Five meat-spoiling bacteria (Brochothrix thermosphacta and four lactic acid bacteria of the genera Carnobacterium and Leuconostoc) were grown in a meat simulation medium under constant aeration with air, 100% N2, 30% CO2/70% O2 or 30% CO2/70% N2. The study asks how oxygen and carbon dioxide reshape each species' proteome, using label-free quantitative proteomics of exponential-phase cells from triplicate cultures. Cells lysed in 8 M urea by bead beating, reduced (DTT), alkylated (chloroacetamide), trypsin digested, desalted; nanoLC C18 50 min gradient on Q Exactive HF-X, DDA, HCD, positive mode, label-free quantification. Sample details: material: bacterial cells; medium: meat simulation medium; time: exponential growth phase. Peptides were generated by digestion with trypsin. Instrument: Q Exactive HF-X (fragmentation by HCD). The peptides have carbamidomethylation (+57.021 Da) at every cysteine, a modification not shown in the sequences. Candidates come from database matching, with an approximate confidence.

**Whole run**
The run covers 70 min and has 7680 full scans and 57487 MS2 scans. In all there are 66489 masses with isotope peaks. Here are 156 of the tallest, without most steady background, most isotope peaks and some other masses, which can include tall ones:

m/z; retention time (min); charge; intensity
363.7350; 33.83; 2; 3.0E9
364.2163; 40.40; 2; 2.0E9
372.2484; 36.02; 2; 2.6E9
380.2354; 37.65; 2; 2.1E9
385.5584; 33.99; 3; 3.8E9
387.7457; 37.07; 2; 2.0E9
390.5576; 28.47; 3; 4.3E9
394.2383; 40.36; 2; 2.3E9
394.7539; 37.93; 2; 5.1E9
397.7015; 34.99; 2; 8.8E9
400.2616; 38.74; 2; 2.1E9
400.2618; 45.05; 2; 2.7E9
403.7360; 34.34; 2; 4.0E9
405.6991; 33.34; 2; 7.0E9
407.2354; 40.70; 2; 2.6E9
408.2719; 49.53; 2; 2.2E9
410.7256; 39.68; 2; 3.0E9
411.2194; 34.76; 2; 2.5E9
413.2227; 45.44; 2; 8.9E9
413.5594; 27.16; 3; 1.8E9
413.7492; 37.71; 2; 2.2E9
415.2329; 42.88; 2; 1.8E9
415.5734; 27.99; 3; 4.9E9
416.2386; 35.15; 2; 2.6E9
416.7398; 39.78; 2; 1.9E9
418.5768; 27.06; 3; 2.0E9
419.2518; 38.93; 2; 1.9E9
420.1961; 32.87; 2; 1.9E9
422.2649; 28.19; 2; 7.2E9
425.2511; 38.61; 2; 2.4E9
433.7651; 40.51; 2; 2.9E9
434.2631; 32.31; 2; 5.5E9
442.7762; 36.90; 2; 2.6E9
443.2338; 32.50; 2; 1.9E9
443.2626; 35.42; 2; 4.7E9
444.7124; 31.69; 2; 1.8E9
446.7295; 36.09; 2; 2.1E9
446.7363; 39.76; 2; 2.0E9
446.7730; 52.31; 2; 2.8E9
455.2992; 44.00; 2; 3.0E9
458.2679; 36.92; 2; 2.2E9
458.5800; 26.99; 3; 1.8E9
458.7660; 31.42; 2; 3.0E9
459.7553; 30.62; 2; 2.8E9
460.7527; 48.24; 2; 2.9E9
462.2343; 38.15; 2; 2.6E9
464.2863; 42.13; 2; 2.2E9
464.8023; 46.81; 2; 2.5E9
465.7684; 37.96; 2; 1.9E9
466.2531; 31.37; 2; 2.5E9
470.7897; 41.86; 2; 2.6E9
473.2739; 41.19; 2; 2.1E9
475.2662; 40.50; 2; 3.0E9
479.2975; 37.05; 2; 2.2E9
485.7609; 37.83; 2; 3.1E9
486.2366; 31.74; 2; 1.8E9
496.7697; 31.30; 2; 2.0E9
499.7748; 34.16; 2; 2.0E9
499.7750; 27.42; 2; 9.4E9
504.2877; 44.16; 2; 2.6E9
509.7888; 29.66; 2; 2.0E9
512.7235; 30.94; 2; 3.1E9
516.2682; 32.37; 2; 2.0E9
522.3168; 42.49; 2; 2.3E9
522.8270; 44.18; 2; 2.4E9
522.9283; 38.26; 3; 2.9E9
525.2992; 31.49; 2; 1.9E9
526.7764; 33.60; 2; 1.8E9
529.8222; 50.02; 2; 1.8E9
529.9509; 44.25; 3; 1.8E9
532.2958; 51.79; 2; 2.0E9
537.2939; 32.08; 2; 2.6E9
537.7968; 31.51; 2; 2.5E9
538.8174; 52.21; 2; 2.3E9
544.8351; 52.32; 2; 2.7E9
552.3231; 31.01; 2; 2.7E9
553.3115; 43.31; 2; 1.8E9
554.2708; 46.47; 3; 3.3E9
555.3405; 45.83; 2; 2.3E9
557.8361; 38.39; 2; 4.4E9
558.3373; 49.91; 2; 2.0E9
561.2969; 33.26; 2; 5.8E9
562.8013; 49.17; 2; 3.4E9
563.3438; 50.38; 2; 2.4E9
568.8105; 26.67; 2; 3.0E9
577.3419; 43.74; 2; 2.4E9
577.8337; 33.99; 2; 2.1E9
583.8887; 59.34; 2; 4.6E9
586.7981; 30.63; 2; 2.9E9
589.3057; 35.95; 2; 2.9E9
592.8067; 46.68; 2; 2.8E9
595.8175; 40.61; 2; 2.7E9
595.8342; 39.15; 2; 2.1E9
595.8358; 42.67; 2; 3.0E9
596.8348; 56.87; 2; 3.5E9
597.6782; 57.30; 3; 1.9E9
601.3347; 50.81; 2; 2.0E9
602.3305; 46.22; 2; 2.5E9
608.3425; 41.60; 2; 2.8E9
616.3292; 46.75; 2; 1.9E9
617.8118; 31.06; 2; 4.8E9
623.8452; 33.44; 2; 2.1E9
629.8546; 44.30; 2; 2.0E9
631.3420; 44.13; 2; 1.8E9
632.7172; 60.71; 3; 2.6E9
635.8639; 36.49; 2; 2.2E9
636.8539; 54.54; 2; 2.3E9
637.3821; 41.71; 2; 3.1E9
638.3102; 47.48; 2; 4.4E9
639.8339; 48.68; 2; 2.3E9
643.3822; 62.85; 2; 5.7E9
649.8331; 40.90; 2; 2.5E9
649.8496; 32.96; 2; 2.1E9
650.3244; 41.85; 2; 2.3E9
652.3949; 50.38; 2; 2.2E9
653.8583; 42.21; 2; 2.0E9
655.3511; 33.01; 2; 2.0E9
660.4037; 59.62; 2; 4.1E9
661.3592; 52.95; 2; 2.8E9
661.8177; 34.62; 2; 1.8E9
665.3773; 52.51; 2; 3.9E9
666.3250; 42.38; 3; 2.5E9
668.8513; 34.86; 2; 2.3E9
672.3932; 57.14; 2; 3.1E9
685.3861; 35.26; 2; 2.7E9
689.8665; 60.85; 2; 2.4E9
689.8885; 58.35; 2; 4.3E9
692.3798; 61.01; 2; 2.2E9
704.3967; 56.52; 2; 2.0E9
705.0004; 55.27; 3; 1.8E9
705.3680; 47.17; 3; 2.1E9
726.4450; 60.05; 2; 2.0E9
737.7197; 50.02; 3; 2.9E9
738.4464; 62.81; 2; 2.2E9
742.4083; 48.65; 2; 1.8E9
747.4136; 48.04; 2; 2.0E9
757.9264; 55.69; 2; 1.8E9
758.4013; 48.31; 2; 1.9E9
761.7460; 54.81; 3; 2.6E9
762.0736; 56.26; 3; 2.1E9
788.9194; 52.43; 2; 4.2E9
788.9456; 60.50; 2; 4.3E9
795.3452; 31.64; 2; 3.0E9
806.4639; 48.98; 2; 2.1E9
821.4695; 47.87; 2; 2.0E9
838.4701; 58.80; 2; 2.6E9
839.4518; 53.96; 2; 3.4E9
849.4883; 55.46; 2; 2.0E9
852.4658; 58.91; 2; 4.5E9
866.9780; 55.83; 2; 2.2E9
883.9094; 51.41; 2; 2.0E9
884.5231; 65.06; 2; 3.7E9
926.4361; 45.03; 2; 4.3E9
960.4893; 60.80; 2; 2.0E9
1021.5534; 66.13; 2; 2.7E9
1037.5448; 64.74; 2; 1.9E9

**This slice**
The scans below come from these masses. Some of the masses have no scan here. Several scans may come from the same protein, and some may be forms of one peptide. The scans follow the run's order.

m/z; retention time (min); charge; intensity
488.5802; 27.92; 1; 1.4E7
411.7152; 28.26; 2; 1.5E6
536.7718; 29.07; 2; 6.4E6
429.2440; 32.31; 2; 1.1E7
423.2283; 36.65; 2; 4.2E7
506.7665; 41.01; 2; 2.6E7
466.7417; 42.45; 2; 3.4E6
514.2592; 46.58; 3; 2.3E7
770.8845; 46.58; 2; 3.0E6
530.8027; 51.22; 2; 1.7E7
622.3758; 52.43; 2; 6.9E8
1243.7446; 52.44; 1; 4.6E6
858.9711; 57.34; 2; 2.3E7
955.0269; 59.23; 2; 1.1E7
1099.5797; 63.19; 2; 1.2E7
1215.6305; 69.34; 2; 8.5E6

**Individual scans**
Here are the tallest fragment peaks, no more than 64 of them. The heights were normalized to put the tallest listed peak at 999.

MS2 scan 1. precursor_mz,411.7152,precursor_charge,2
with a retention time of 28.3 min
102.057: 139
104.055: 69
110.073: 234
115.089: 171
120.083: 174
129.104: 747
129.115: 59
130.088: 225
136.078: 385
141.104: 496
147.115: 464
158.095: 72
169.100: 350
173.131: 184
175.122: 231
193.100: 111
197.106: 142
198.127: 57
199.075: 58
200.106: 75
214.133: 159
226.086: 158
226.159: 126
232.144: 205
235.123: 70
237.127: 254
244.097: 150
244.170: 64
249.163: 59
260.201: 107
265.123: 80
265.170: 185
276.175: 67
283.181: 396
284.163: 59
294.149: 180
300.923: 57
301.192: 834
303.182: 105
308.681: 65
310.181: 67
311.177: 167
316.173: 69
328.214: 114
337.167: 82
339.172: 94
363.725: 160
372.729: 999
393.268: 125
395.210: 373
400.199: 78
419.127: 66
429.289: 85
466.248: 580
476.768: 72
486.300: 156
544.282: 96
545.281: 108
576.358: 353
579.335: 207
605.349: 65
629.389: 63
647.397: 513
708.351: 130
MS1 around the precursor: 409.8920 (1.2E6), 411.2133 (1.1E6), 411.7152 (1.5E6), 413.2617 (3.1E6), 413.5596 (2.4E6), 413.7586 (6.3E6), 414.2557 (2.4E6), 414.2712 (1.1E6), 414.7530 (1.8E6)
Top hit: ENIAYGR, probability 99%
Interpreted peaks:
ion	m/z
a1	102.057
immonium R	129.115
immonium Y	136.078
y1-NH3	158.095
y1	175.122
y2-H2O	214.133
b2-H2O	226.086
y2	232.144
b2	244.097
b3-H2O	339.172
y3	395.210
y4	466.248
y5	579.335

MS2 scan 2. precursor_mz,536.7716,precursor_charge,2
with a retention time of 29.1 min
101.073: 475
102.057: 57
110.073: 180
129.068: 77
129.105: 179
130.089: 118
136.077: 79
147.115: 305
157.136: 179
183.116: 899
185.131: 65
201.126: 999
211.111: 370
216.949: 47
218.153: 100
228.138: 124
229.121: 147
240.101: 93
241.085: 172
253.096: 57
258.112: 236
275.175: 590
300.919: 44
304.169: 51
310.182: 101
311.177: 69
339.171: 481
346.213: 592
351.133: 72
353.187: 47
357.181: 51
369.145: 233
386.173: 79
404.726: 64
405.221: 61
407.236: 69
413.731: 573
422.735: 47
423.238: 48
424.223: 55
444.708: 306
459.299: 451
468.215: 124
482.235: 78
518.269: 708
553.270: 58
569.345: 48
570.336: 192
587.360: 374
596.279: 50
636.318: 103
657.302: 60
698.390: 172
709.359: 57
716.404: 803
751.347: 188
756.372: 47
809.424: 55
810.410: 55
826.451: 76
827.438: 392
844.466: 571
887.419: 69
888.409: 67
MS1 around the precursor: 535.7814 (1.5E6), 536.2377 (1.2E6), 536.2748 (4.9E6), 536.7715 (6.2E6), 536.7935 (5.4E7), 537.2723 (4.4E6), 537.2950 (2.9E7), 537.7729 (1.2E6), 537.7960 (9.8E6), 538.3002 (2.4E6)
Top hit: ALHDAQFRD, probability 90%
Interpreted peaks:
ion	m/z
immonium Q	101.073
immonium H	110.073
a2	157.136
b2	185.131
y7 2+	444.708
b6	636.318
y6	751.347
y7	888.409
Likely interfering peptide: EVQEQLAGAK [z=2] - y1 147.115, y2 218.153, b2 229.121, y3 275.175, y4 346.213, b3 357.181, y5 459.299, y6 587.360, y7 716.404, y8 844.466

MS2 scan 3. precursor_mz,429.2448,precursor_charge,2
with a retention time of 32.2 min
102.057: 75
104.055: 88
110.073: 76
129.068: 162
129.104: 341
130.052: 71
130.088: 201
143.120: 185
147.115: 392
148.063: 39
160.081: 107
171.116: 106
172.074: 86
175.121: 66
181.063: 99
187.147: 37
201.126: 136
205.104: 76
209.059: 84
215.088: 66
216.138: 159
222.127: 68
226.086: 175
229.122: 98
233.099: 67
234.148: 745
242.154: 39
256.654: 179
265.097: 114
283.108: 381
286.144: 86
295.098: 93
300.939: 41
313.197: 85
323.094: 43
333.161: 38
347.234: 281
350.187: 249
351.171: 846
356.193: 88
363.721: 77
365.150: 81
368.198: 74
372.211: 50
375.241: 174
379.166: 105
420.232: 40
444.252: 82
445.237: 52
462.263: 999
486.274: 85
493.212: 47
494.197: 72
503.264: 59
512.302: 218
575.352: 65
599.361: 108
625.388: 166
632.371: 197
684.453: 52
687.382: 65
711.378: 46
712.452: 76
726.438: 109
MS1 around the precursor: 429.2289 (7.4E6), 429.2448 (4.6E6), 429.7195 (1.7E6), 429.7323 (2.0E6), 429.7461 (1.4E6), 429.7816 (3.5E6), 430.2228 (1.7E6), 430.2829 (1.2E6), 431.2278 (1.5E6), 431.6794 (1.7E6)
Top hit: MTLHSLR, probability 98%
Interpreted peaks:
ion	m/z
immonium M	104.055
immonium H	110.073
y1	175.121
a2	205.104
b2-H2O	215.088
b2	233.099
y4 2+	256.654
y5 2+	313.197
y6 2+	363.721
y3	375.241
y4	512.302
y5	625.388
y6	726.438

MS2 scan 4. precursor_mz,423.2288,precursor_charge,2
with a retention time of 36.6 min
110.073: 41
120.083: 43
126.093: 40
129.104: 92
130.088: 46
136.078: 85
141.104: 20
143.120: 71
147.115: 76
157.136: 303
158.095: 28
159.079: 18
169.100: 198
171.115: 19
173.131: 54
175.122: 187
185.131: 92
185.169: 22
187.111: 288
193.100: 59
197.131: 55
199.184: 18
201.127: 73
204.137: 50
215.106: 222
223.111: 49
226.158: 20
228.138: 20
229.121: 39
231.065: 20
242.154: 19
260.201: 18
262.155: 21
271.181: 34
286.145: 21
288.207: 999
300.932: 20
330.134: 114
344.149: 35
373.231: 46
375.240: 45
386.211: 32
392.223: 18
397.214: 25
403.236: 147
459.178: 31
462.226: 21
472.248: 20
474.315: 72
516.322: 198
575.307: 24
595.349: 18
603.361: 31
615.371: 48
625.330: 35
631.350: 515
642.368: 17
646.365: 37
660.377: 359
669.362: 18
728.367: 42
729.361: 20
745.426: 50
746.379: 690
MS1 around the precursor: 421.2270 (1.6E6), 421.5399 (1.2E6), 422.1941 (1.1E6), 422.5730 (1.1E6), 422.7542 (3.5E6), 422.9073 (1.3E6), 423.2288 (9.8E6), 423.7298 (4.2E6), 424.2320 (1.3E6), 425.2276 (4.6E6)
Top hit: VDDIDIR, probability 99%
Interpreted peaks:
ion	m/z
y1-NH3	158.095
y1	175.122
a2	187.111
int(DI-CO)	201.127
b2	215.106
int(DI)	229.121
int(DD)	231.065
y2-NH3	271.181
y2	288.207
b3	330.134
int(DDI)	344.149
y3-NH3	386.211
y3	403.236
int(DDID)	459.178
y4	516.322
y5	631.350
y6-H2O	728.367
y6	746.379

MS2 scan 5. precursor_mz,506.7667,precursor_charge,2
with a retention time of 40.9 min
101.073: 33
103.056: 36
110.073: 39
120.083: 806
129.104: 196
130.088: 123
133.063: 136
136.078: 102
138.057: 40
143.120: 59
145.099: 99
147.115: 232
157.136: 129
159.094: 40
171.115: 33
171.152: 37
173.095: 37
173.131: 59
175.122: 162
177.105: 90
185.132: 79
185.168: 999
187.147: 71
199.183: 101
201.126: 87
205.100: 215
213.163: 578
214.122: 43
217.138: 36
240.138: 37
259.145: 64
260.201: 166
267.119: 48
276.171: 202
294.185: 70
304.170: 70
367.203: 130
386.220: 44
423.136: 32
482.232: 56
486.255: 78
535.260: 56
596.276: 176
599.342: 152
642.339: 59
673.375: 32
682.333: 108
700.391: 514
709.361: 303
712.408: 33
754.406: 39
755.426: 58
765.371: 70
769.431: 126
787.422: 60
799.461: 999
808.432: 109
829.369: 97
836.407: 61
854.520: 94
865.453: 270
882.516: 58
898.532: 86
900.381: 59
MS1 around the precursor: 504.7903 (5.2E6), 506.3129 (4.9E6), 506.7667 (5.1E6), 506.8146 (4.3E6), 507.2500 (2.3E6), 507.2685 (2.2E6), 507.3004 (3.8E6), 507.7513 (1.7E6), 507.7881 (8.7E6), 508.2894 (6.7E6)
Top hit: FGVINDGYK, probability 99%
Interpreted peaks:
ion	m/z
immonium F	120.083
y1-H2O	129.104
y1-NH3	130.088
immonium Y	136.078
y1	147.115
a2	177.105
b2	205.100
b3	304.170
y3	367.203
y4	482.232
y5	596.276
y6	709.361
y7	808.432
y8	865.453

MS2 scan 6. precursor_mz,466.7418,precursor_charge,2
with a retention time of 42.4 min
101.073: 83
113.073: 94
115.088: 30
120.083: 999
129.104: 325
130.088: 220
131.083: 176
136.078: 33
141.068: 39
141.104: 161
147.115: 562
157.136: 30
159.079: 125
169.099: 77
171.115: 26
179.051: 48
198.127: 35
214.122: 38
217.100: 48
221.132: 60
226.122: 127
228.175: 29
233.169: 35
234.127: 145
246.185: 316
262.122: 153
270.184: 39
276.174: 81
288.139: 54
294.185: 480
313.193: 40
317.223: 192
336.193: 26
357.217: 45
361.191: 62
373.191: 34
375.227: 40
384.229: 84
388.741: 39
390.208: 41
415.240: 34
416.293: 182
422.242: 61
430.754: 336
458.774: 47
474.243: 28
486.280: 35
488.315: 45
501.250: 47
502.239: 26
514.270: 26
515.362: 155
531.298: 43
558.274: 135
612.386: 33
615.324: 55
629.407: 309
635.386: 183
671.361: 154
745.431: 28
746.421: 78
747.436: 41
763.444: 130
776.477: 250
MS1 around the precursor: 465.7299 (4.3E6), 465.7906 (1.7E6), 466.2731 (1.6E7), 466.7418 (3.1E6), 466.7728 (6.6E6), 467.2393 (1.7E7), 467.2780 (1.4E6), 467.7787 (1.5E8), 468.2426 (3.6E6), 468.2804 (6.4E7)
Top hit: unassigned

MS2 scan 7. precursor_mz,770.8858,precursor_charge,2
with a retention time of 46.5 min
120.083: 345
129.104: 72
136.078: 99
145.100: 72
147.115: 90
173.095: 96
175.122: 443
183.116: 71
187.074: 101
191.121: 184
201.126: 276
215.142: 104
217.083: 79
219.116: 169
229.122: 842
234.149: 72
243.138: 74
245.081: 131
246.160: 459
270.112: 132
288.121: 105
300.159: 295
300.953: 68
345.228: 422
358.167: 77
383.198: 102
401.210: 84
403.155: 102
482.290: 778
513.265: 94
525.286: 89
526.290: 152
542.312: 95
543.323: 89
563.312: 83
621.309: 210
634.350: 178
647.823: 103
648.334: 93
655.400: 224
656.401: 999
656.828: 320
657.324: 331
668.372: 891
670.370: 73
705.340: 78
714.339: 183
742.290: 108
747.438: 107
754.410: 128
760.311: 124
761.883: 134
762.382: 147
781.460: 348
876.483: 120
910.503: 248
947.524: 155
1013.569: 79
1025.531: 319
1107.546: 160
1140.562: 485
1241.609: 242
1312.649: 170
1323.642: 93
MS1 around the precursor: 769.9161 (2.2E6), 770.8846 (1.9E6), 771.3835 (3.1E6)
Top hit: LDATDDEIWHVAR, probability 99%
Interpreted peaks:
ion	m/z
int(AT-CO)	145.100
int(AT)	173.095
y1	175.122
int(DA)	187.074
a2	201.126
int(EI-CO)	215.142
b2	229.122
int(EI)	243.138
int(DE)	245.081
y2	246.160
int(DAT-H2O)	270.112
int(DAT)	288.121
b3	300.159
y3	345.228
int(DEI)	358.167
b4-H2O	383.198
b4	401.210
int(DATD)	403.155
y4	482.290
y8 2+	513.265
y10 2+	621.309
y11-H2O 2+	647.823
y11 2+	656.828
y11 2+ isotope	657.324
y5	668.372
y12-H2O 2+	705.340
y12 2+	714.339
b7	760.311
parent-H2O 2+	761.883
parent-H2O 2+ isotope	762.382
y6	781.460
y7	910.503
y8	1025.531
y9	1140.562
y10	1241.609
y11	1312.649

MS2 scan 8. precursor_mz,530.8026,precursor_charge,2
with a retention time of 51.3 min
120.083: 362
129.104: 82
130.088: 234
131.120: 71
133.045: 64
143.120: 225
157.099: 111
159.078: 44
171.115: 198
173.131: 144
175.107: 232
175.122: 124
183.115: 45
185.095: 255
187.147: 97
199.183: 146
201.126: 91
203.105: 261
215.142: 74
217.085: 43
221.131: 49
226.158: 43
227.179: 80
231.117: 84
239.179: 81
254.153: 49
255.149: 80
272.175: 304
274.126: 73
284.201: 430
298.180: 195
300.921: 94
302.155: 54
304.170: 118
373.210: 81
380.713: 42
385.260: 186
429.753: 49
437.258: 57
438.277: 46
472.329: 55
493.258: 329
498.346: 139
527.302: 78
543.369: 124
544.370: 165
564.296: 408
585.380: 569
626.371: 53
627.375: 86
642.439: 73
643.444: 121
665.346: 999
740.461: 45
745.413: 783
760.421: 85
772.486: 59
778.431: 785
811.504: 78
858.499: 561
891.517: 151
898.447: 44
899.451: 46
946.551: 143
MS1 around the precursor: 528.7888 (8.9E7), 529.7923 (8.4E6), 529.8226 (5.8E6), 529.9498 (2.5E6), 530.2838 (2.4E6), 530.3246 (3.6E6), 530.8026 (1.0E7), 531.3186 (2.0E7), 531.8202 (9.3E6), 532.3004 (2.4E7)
Top hit: TTLCSLLPR, probability 99%
Interpreted peaks:
ion	m/z
immonium C(cam)	133.045
a2	175.107
y1	175.122
b2-H2O	185.095
b2	203.105
y2-NH3	255.149
y2	272.175
b3-H2O	298.180
y6 2+	373.210
y3	385.260
y7 2+	429.753
y4	498.346
y5	585.380
y6	745.413
y7	858.499
Likely interfering peptide: GLILTAGFNR [z=2] - b2 171.115, b3 284.201, y4 493.258, y5 564.296, y6 665.346, y7 778.431, y8 891.517

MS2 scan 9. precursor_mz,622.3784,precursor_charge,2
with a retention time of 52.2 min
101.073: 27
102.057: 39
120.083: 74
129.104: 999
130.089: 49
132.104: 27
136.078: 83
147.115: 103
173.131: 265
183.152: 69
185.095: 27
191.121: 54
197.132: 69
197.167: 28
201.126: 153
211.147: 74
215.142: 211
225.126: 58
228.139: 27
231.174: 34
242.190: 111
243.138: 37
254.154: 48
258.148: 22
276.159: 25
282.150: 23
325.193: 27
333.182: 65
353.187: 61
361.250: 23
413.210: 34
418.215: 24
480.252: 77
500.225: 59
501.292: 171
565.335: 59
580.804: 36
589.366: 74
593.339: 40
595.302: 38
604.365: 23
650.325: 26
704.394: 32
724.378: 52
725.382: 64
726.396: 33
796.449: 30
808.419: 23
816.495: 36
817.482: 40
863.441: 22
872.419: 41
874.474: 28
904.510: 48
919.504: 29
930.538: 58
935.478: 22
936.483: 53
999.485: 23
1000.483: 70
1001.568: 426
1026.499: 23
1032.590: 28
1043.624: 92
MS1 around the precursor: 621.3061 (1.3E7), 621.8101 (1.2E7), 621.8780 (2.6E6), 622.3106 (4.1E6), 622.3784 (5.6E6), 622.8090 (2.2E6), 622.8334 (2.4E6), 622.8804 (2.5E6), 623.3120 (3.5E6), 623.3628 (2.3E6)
Top hit: TVLNNIDLTIK, probability 99%
Interpreted peaks:
ion	m/z
y1-H2O	129.104
y1-NH3	130.089
y1	147.115
a2	173.131
b2	201.126
y2-H2O	242.190
y3	361.250
y5	589.366
y7	816.495
y8	930.538
y9	1043.624
Likely interfering peptide: ELGAM[Oxidation]MLFGEK [z=2] - b2 243.138, y2 276.159, y3 333.182, y4 480.252, y5 593.339, y6 724.378, y9 999.485

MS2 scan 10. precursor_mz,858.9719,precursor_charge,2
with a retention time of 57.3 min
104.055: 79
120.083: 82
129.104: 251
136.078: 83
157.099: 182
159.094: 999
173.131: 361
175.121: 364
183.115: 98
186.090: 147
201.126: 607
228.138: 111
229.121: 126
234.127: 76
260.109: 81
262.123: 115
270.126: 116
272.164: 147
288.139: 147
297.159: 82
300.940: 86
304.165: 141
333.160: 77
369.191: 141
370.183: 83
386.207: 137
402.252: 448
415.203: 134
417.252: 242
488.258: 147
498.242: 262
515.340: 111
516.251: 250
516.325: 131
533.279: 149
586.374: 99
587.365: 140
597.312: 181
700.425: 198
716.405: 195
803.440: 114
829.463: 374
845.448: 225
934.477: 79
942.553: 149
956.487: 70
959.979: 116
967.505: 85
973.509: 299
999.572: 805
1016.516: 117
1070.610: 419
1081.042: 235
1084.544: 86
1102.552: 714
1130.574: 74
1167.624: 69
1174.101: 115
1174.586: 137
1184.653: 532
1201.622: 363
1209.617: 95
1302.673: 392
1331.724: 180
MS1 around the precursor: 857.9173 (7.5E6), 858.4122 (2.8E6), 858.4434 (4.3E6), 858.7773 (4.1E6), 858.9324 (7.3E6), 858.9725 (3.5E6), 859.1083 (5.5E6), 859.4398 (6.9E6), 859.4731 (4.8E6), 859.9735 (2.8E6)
Top hit: SLANFNAGLENAIGGIR, probability 99%
Interpreted peaks:
ion	m/z
immonium F	120.083
a2	173.131
y1	175.121
b2-H2O	183.115
b2	201.126
b3	272.164
int(ANF)	333.160
b4	386.207
y4	402.252
y5	515.340
b5-NH3	516.251
b5	533.279
y6	586.374
y7	700.425
y8	829.463
y9	942.553
y10	999.572
y11	1070.610
y12-NH3	1167.624
y12	1184.653
y13	1331.724
Likely interfering peptide: GVASVELFRPEYYQMSAEEVIR [z=3] - b2 157.099, b3 228.138, y6 716.405, b8 803.440, y8 934.477

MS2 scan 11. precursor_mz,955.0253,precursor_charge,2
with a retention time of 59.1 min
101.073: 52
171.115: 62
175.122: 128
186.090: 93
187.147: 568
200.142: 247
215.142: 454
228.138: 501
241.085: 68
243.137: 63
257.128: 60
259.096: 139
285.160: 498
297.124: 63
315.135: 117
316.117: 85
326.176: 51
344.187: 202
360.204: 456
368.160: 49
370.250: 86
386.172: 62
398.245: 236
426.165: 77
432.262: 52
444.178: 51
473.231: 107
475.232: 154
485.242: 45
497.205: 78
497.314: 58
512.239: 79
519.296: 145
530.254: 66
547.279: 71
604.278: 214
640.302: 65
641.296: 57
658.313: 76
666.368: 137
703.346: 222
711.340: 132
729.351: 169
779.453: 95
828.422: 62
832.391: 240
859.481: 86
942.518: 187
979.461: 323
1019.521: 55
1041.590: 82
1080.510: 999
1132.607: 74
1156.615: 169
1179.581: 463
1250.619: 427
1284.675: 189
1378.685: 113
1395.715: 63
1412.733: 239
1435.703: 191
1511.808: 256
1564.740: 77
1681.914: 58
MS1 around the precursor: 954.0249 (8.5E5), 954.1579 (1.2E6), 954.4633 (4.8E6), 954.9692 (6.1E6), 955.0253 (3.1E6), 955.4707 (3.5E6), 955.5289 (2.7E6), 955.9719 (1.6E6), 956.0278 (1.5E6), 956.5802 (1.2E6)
Top hit: NIGIVQQDVYLFSGTVR, probability 99%
Interpreted peaks:
ion	m/z
immonium Q	101.073
y1	175.122
a2	200.142
b2	228.138
b3	285.160
a4	370.250
b4	398.245
y4	432.262
b5	497.314
y5	519.296
y6	666.368
y7	779.453
y8	942.518
y9	1041.590
y10	1156.615
y11	1284.675
y12-NH3	1395.715
y12	1412.733
y13	1511.808
y15	1681.914
Likely interfering peptide: TLEEGQAVTFEVEDGQR [z=2] - b2 215.142, b3 344.187, y3 360.204, b4 473.231, y4 475.232, b5 530.254, y5 604.278, b6 658.313, y6 703.346, b7 729.351, b8 828.422, y7 832.391, y8 979.461, y9 1080.510, y10 1179.581, y11 1250.619, y12 1378.685, y13 1435.703, y14 1564.740

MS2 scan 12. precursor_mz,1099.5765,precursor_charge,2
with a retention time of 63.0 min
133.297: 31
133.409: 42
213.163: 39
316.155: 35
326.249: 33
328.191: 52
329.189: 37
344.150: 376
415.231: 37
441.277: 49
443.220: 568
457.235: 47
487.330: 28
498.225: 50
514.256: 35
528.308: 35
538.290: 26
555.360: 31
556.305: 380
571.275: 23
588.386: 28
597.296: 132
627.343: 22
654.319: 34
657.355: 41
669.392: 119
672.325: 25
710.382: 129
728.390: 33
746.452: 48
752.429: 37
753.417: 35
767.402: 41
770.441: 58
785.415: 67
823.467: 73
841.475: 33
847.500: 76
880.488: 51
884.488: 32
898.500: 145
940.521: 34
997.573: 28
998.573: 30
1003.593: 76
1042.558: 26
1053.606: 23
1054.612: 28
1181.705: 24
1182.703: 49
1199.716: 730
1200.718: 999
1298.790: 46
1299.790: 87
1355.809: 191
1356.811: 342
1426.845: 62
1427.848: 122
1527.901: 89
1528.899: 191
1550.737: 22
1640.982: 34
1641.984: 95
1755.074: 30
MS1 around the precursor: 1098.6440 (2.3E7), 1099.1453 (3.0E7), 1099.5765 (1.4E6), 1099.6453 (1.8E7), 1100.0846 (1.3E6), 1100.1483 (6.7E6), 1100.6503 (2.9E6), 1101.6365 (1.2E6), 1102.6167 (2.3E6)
Top hit: NPPILILDEATSALDTETER, probability 60% or ARFESEGHTVLVLDTRDPR, probability 15% or none of these, probability 25%
Another sequence also explains some of the peaks.
Interpreted peaks for the leading candidate:
ion	m/z
y11 2+	597.296
y19 2+	1042.558
y14	1550.737

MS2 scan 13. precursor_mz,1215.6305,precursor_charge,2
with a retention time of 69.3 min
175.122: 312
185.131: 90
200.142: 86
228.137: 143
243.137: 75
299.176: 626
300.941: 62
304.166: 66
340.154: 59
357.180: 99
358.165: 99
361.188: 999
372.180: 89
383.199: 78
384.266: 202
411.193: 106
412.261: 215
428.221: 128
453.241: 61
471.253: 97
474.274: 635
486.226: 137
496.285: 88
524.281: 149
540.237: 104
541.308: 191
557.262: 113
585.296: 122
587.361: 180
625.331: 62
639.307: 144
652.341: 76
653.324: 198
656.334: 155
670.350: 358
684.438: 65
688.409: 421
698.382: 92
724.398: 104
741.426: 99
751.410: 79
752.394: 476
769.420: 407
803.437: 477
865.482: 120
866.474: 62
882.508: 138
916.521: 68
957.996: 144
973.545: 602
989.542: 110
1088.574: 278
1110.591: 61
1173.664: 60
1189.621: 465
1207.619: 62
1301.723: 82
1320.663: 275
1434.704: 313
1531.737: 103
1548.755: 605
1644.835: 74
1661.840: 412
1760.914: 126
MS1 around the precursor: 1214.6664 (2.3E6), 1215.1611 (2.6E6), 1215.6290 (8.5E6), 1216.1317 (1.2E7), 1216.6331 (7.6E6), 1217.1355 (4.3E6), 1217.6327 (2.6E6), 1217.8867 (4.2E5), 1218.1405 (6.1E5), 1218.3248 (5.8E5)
Top hit: LANLEEVINNMTDGIDTIIGER, probability 99%
Interpreted peaks:
ion	m/z
y1	175.122
b2	185.131
int(NL-CO)	200.142
int(NL)	228.137
int(LE)	243.137
b3	299.176
y2	304.166
int(EEV-H2O)	340.154
int(NLE)	357.180
int(EEV)	358.165
y3	361.188
int(LEE)	372.180
a4	384.266
b4	412.261
int(ANLE)	428.221
int(LEEV)	471.253
y4	474.274
int(NLEE)	486.226
b5-NH3	524.281
b5	541.308
y5	587.361
b6-H2O	652.341
b6-NH3	653.324
b6	670.350
y6	688.409
a7	741.426
b7-H2O	751.410
b7-NH3	752.394
b7	769.420
y7	803.437
b8-NH3	865.482
b8	882.508
y8	916.521
y9	973.545
y10	1088.574
b10	1110.591
y11	1189.621
y12	1320.663
y13	1434.704
y14-NH3	1531.737
y14	1548.755
y15	1661.840
y16	1760.914

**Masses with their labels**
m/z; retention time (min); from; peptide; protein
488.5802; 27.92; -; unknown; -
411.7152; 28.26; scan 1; ENIAYGR; ABC transporter ATP-binding protein (A0A1D2KUJ4)
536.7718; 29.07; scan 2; ALHDAQFRD; ABC transporter ATP-binding protein (A0A1D2KUJ4)
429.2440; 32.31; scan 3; MTLHSLR; ABC transporter ATP-binding protein (A0A1D2KUJ4)
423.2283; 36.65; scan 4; VDDIDIR; ABC transporter ATP-binding protein (A0A1D2KUJ4)
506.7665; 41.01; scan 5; FGVINDGYK; ABC transporter ATP-binding protein (A0A1D2KUJ4)
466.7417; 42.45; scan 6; unknown; -
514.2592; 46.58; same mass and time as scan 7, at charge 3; LDATDDEIWHVAR; ABC transporter ATP-binding protein (A0A1D2KUJ4)
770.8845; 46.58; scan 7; LDATDDEIWHVAR; ABC transporter ATP-binding protein (A0A1D2KUJ4)
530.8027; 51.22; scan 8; TTLCSLLPR; ABC transporter ATP-binding protein (A0A1D2KUJ4)
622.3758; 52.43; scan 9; TVLNNIDLTIK; ABC transporter ATP-binding protein (A0A1D2KUJ4)
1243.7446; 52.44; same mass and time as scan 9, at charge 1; TVLNNIDLTIK; ABC transporter ATP-binding protein (A0A1D2KUJ4)
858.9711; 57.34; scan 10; SLANFNAGLENAIGGIR; ABC transporter ATP-binding protein (A0A1D2KUJ4)
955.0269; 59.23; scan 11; NIGIVQQDVYLFSGTVR; ABC transporter ATP-binding protein (A0A1D2KUJ4)
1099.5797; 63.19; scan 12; NPPILILDEATSALDTETER (uncertain); ABC transporter ATP-binding protein (A0A1D2KUJ4), if the peptide is right
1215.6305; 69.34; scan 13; LANLEEVINNMTDGIDTIIGER; ABC transporter ATP-binding protein (A0A1D2KUJ4)

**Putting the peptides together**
- Scans 1, 2, 3, 4, 5, 7, 8, 9, 10, 11 and 13: 11 peptides of ABC transporter ATP-binding protein (CNY62_00420, A0A1D2KUJ4). These scans cover residues 188-204, 219-227, 347-357, 373-381, 392-398, 400-406, 408-466 and 563-571 of its 571 residues. Scan 12 may belong here too.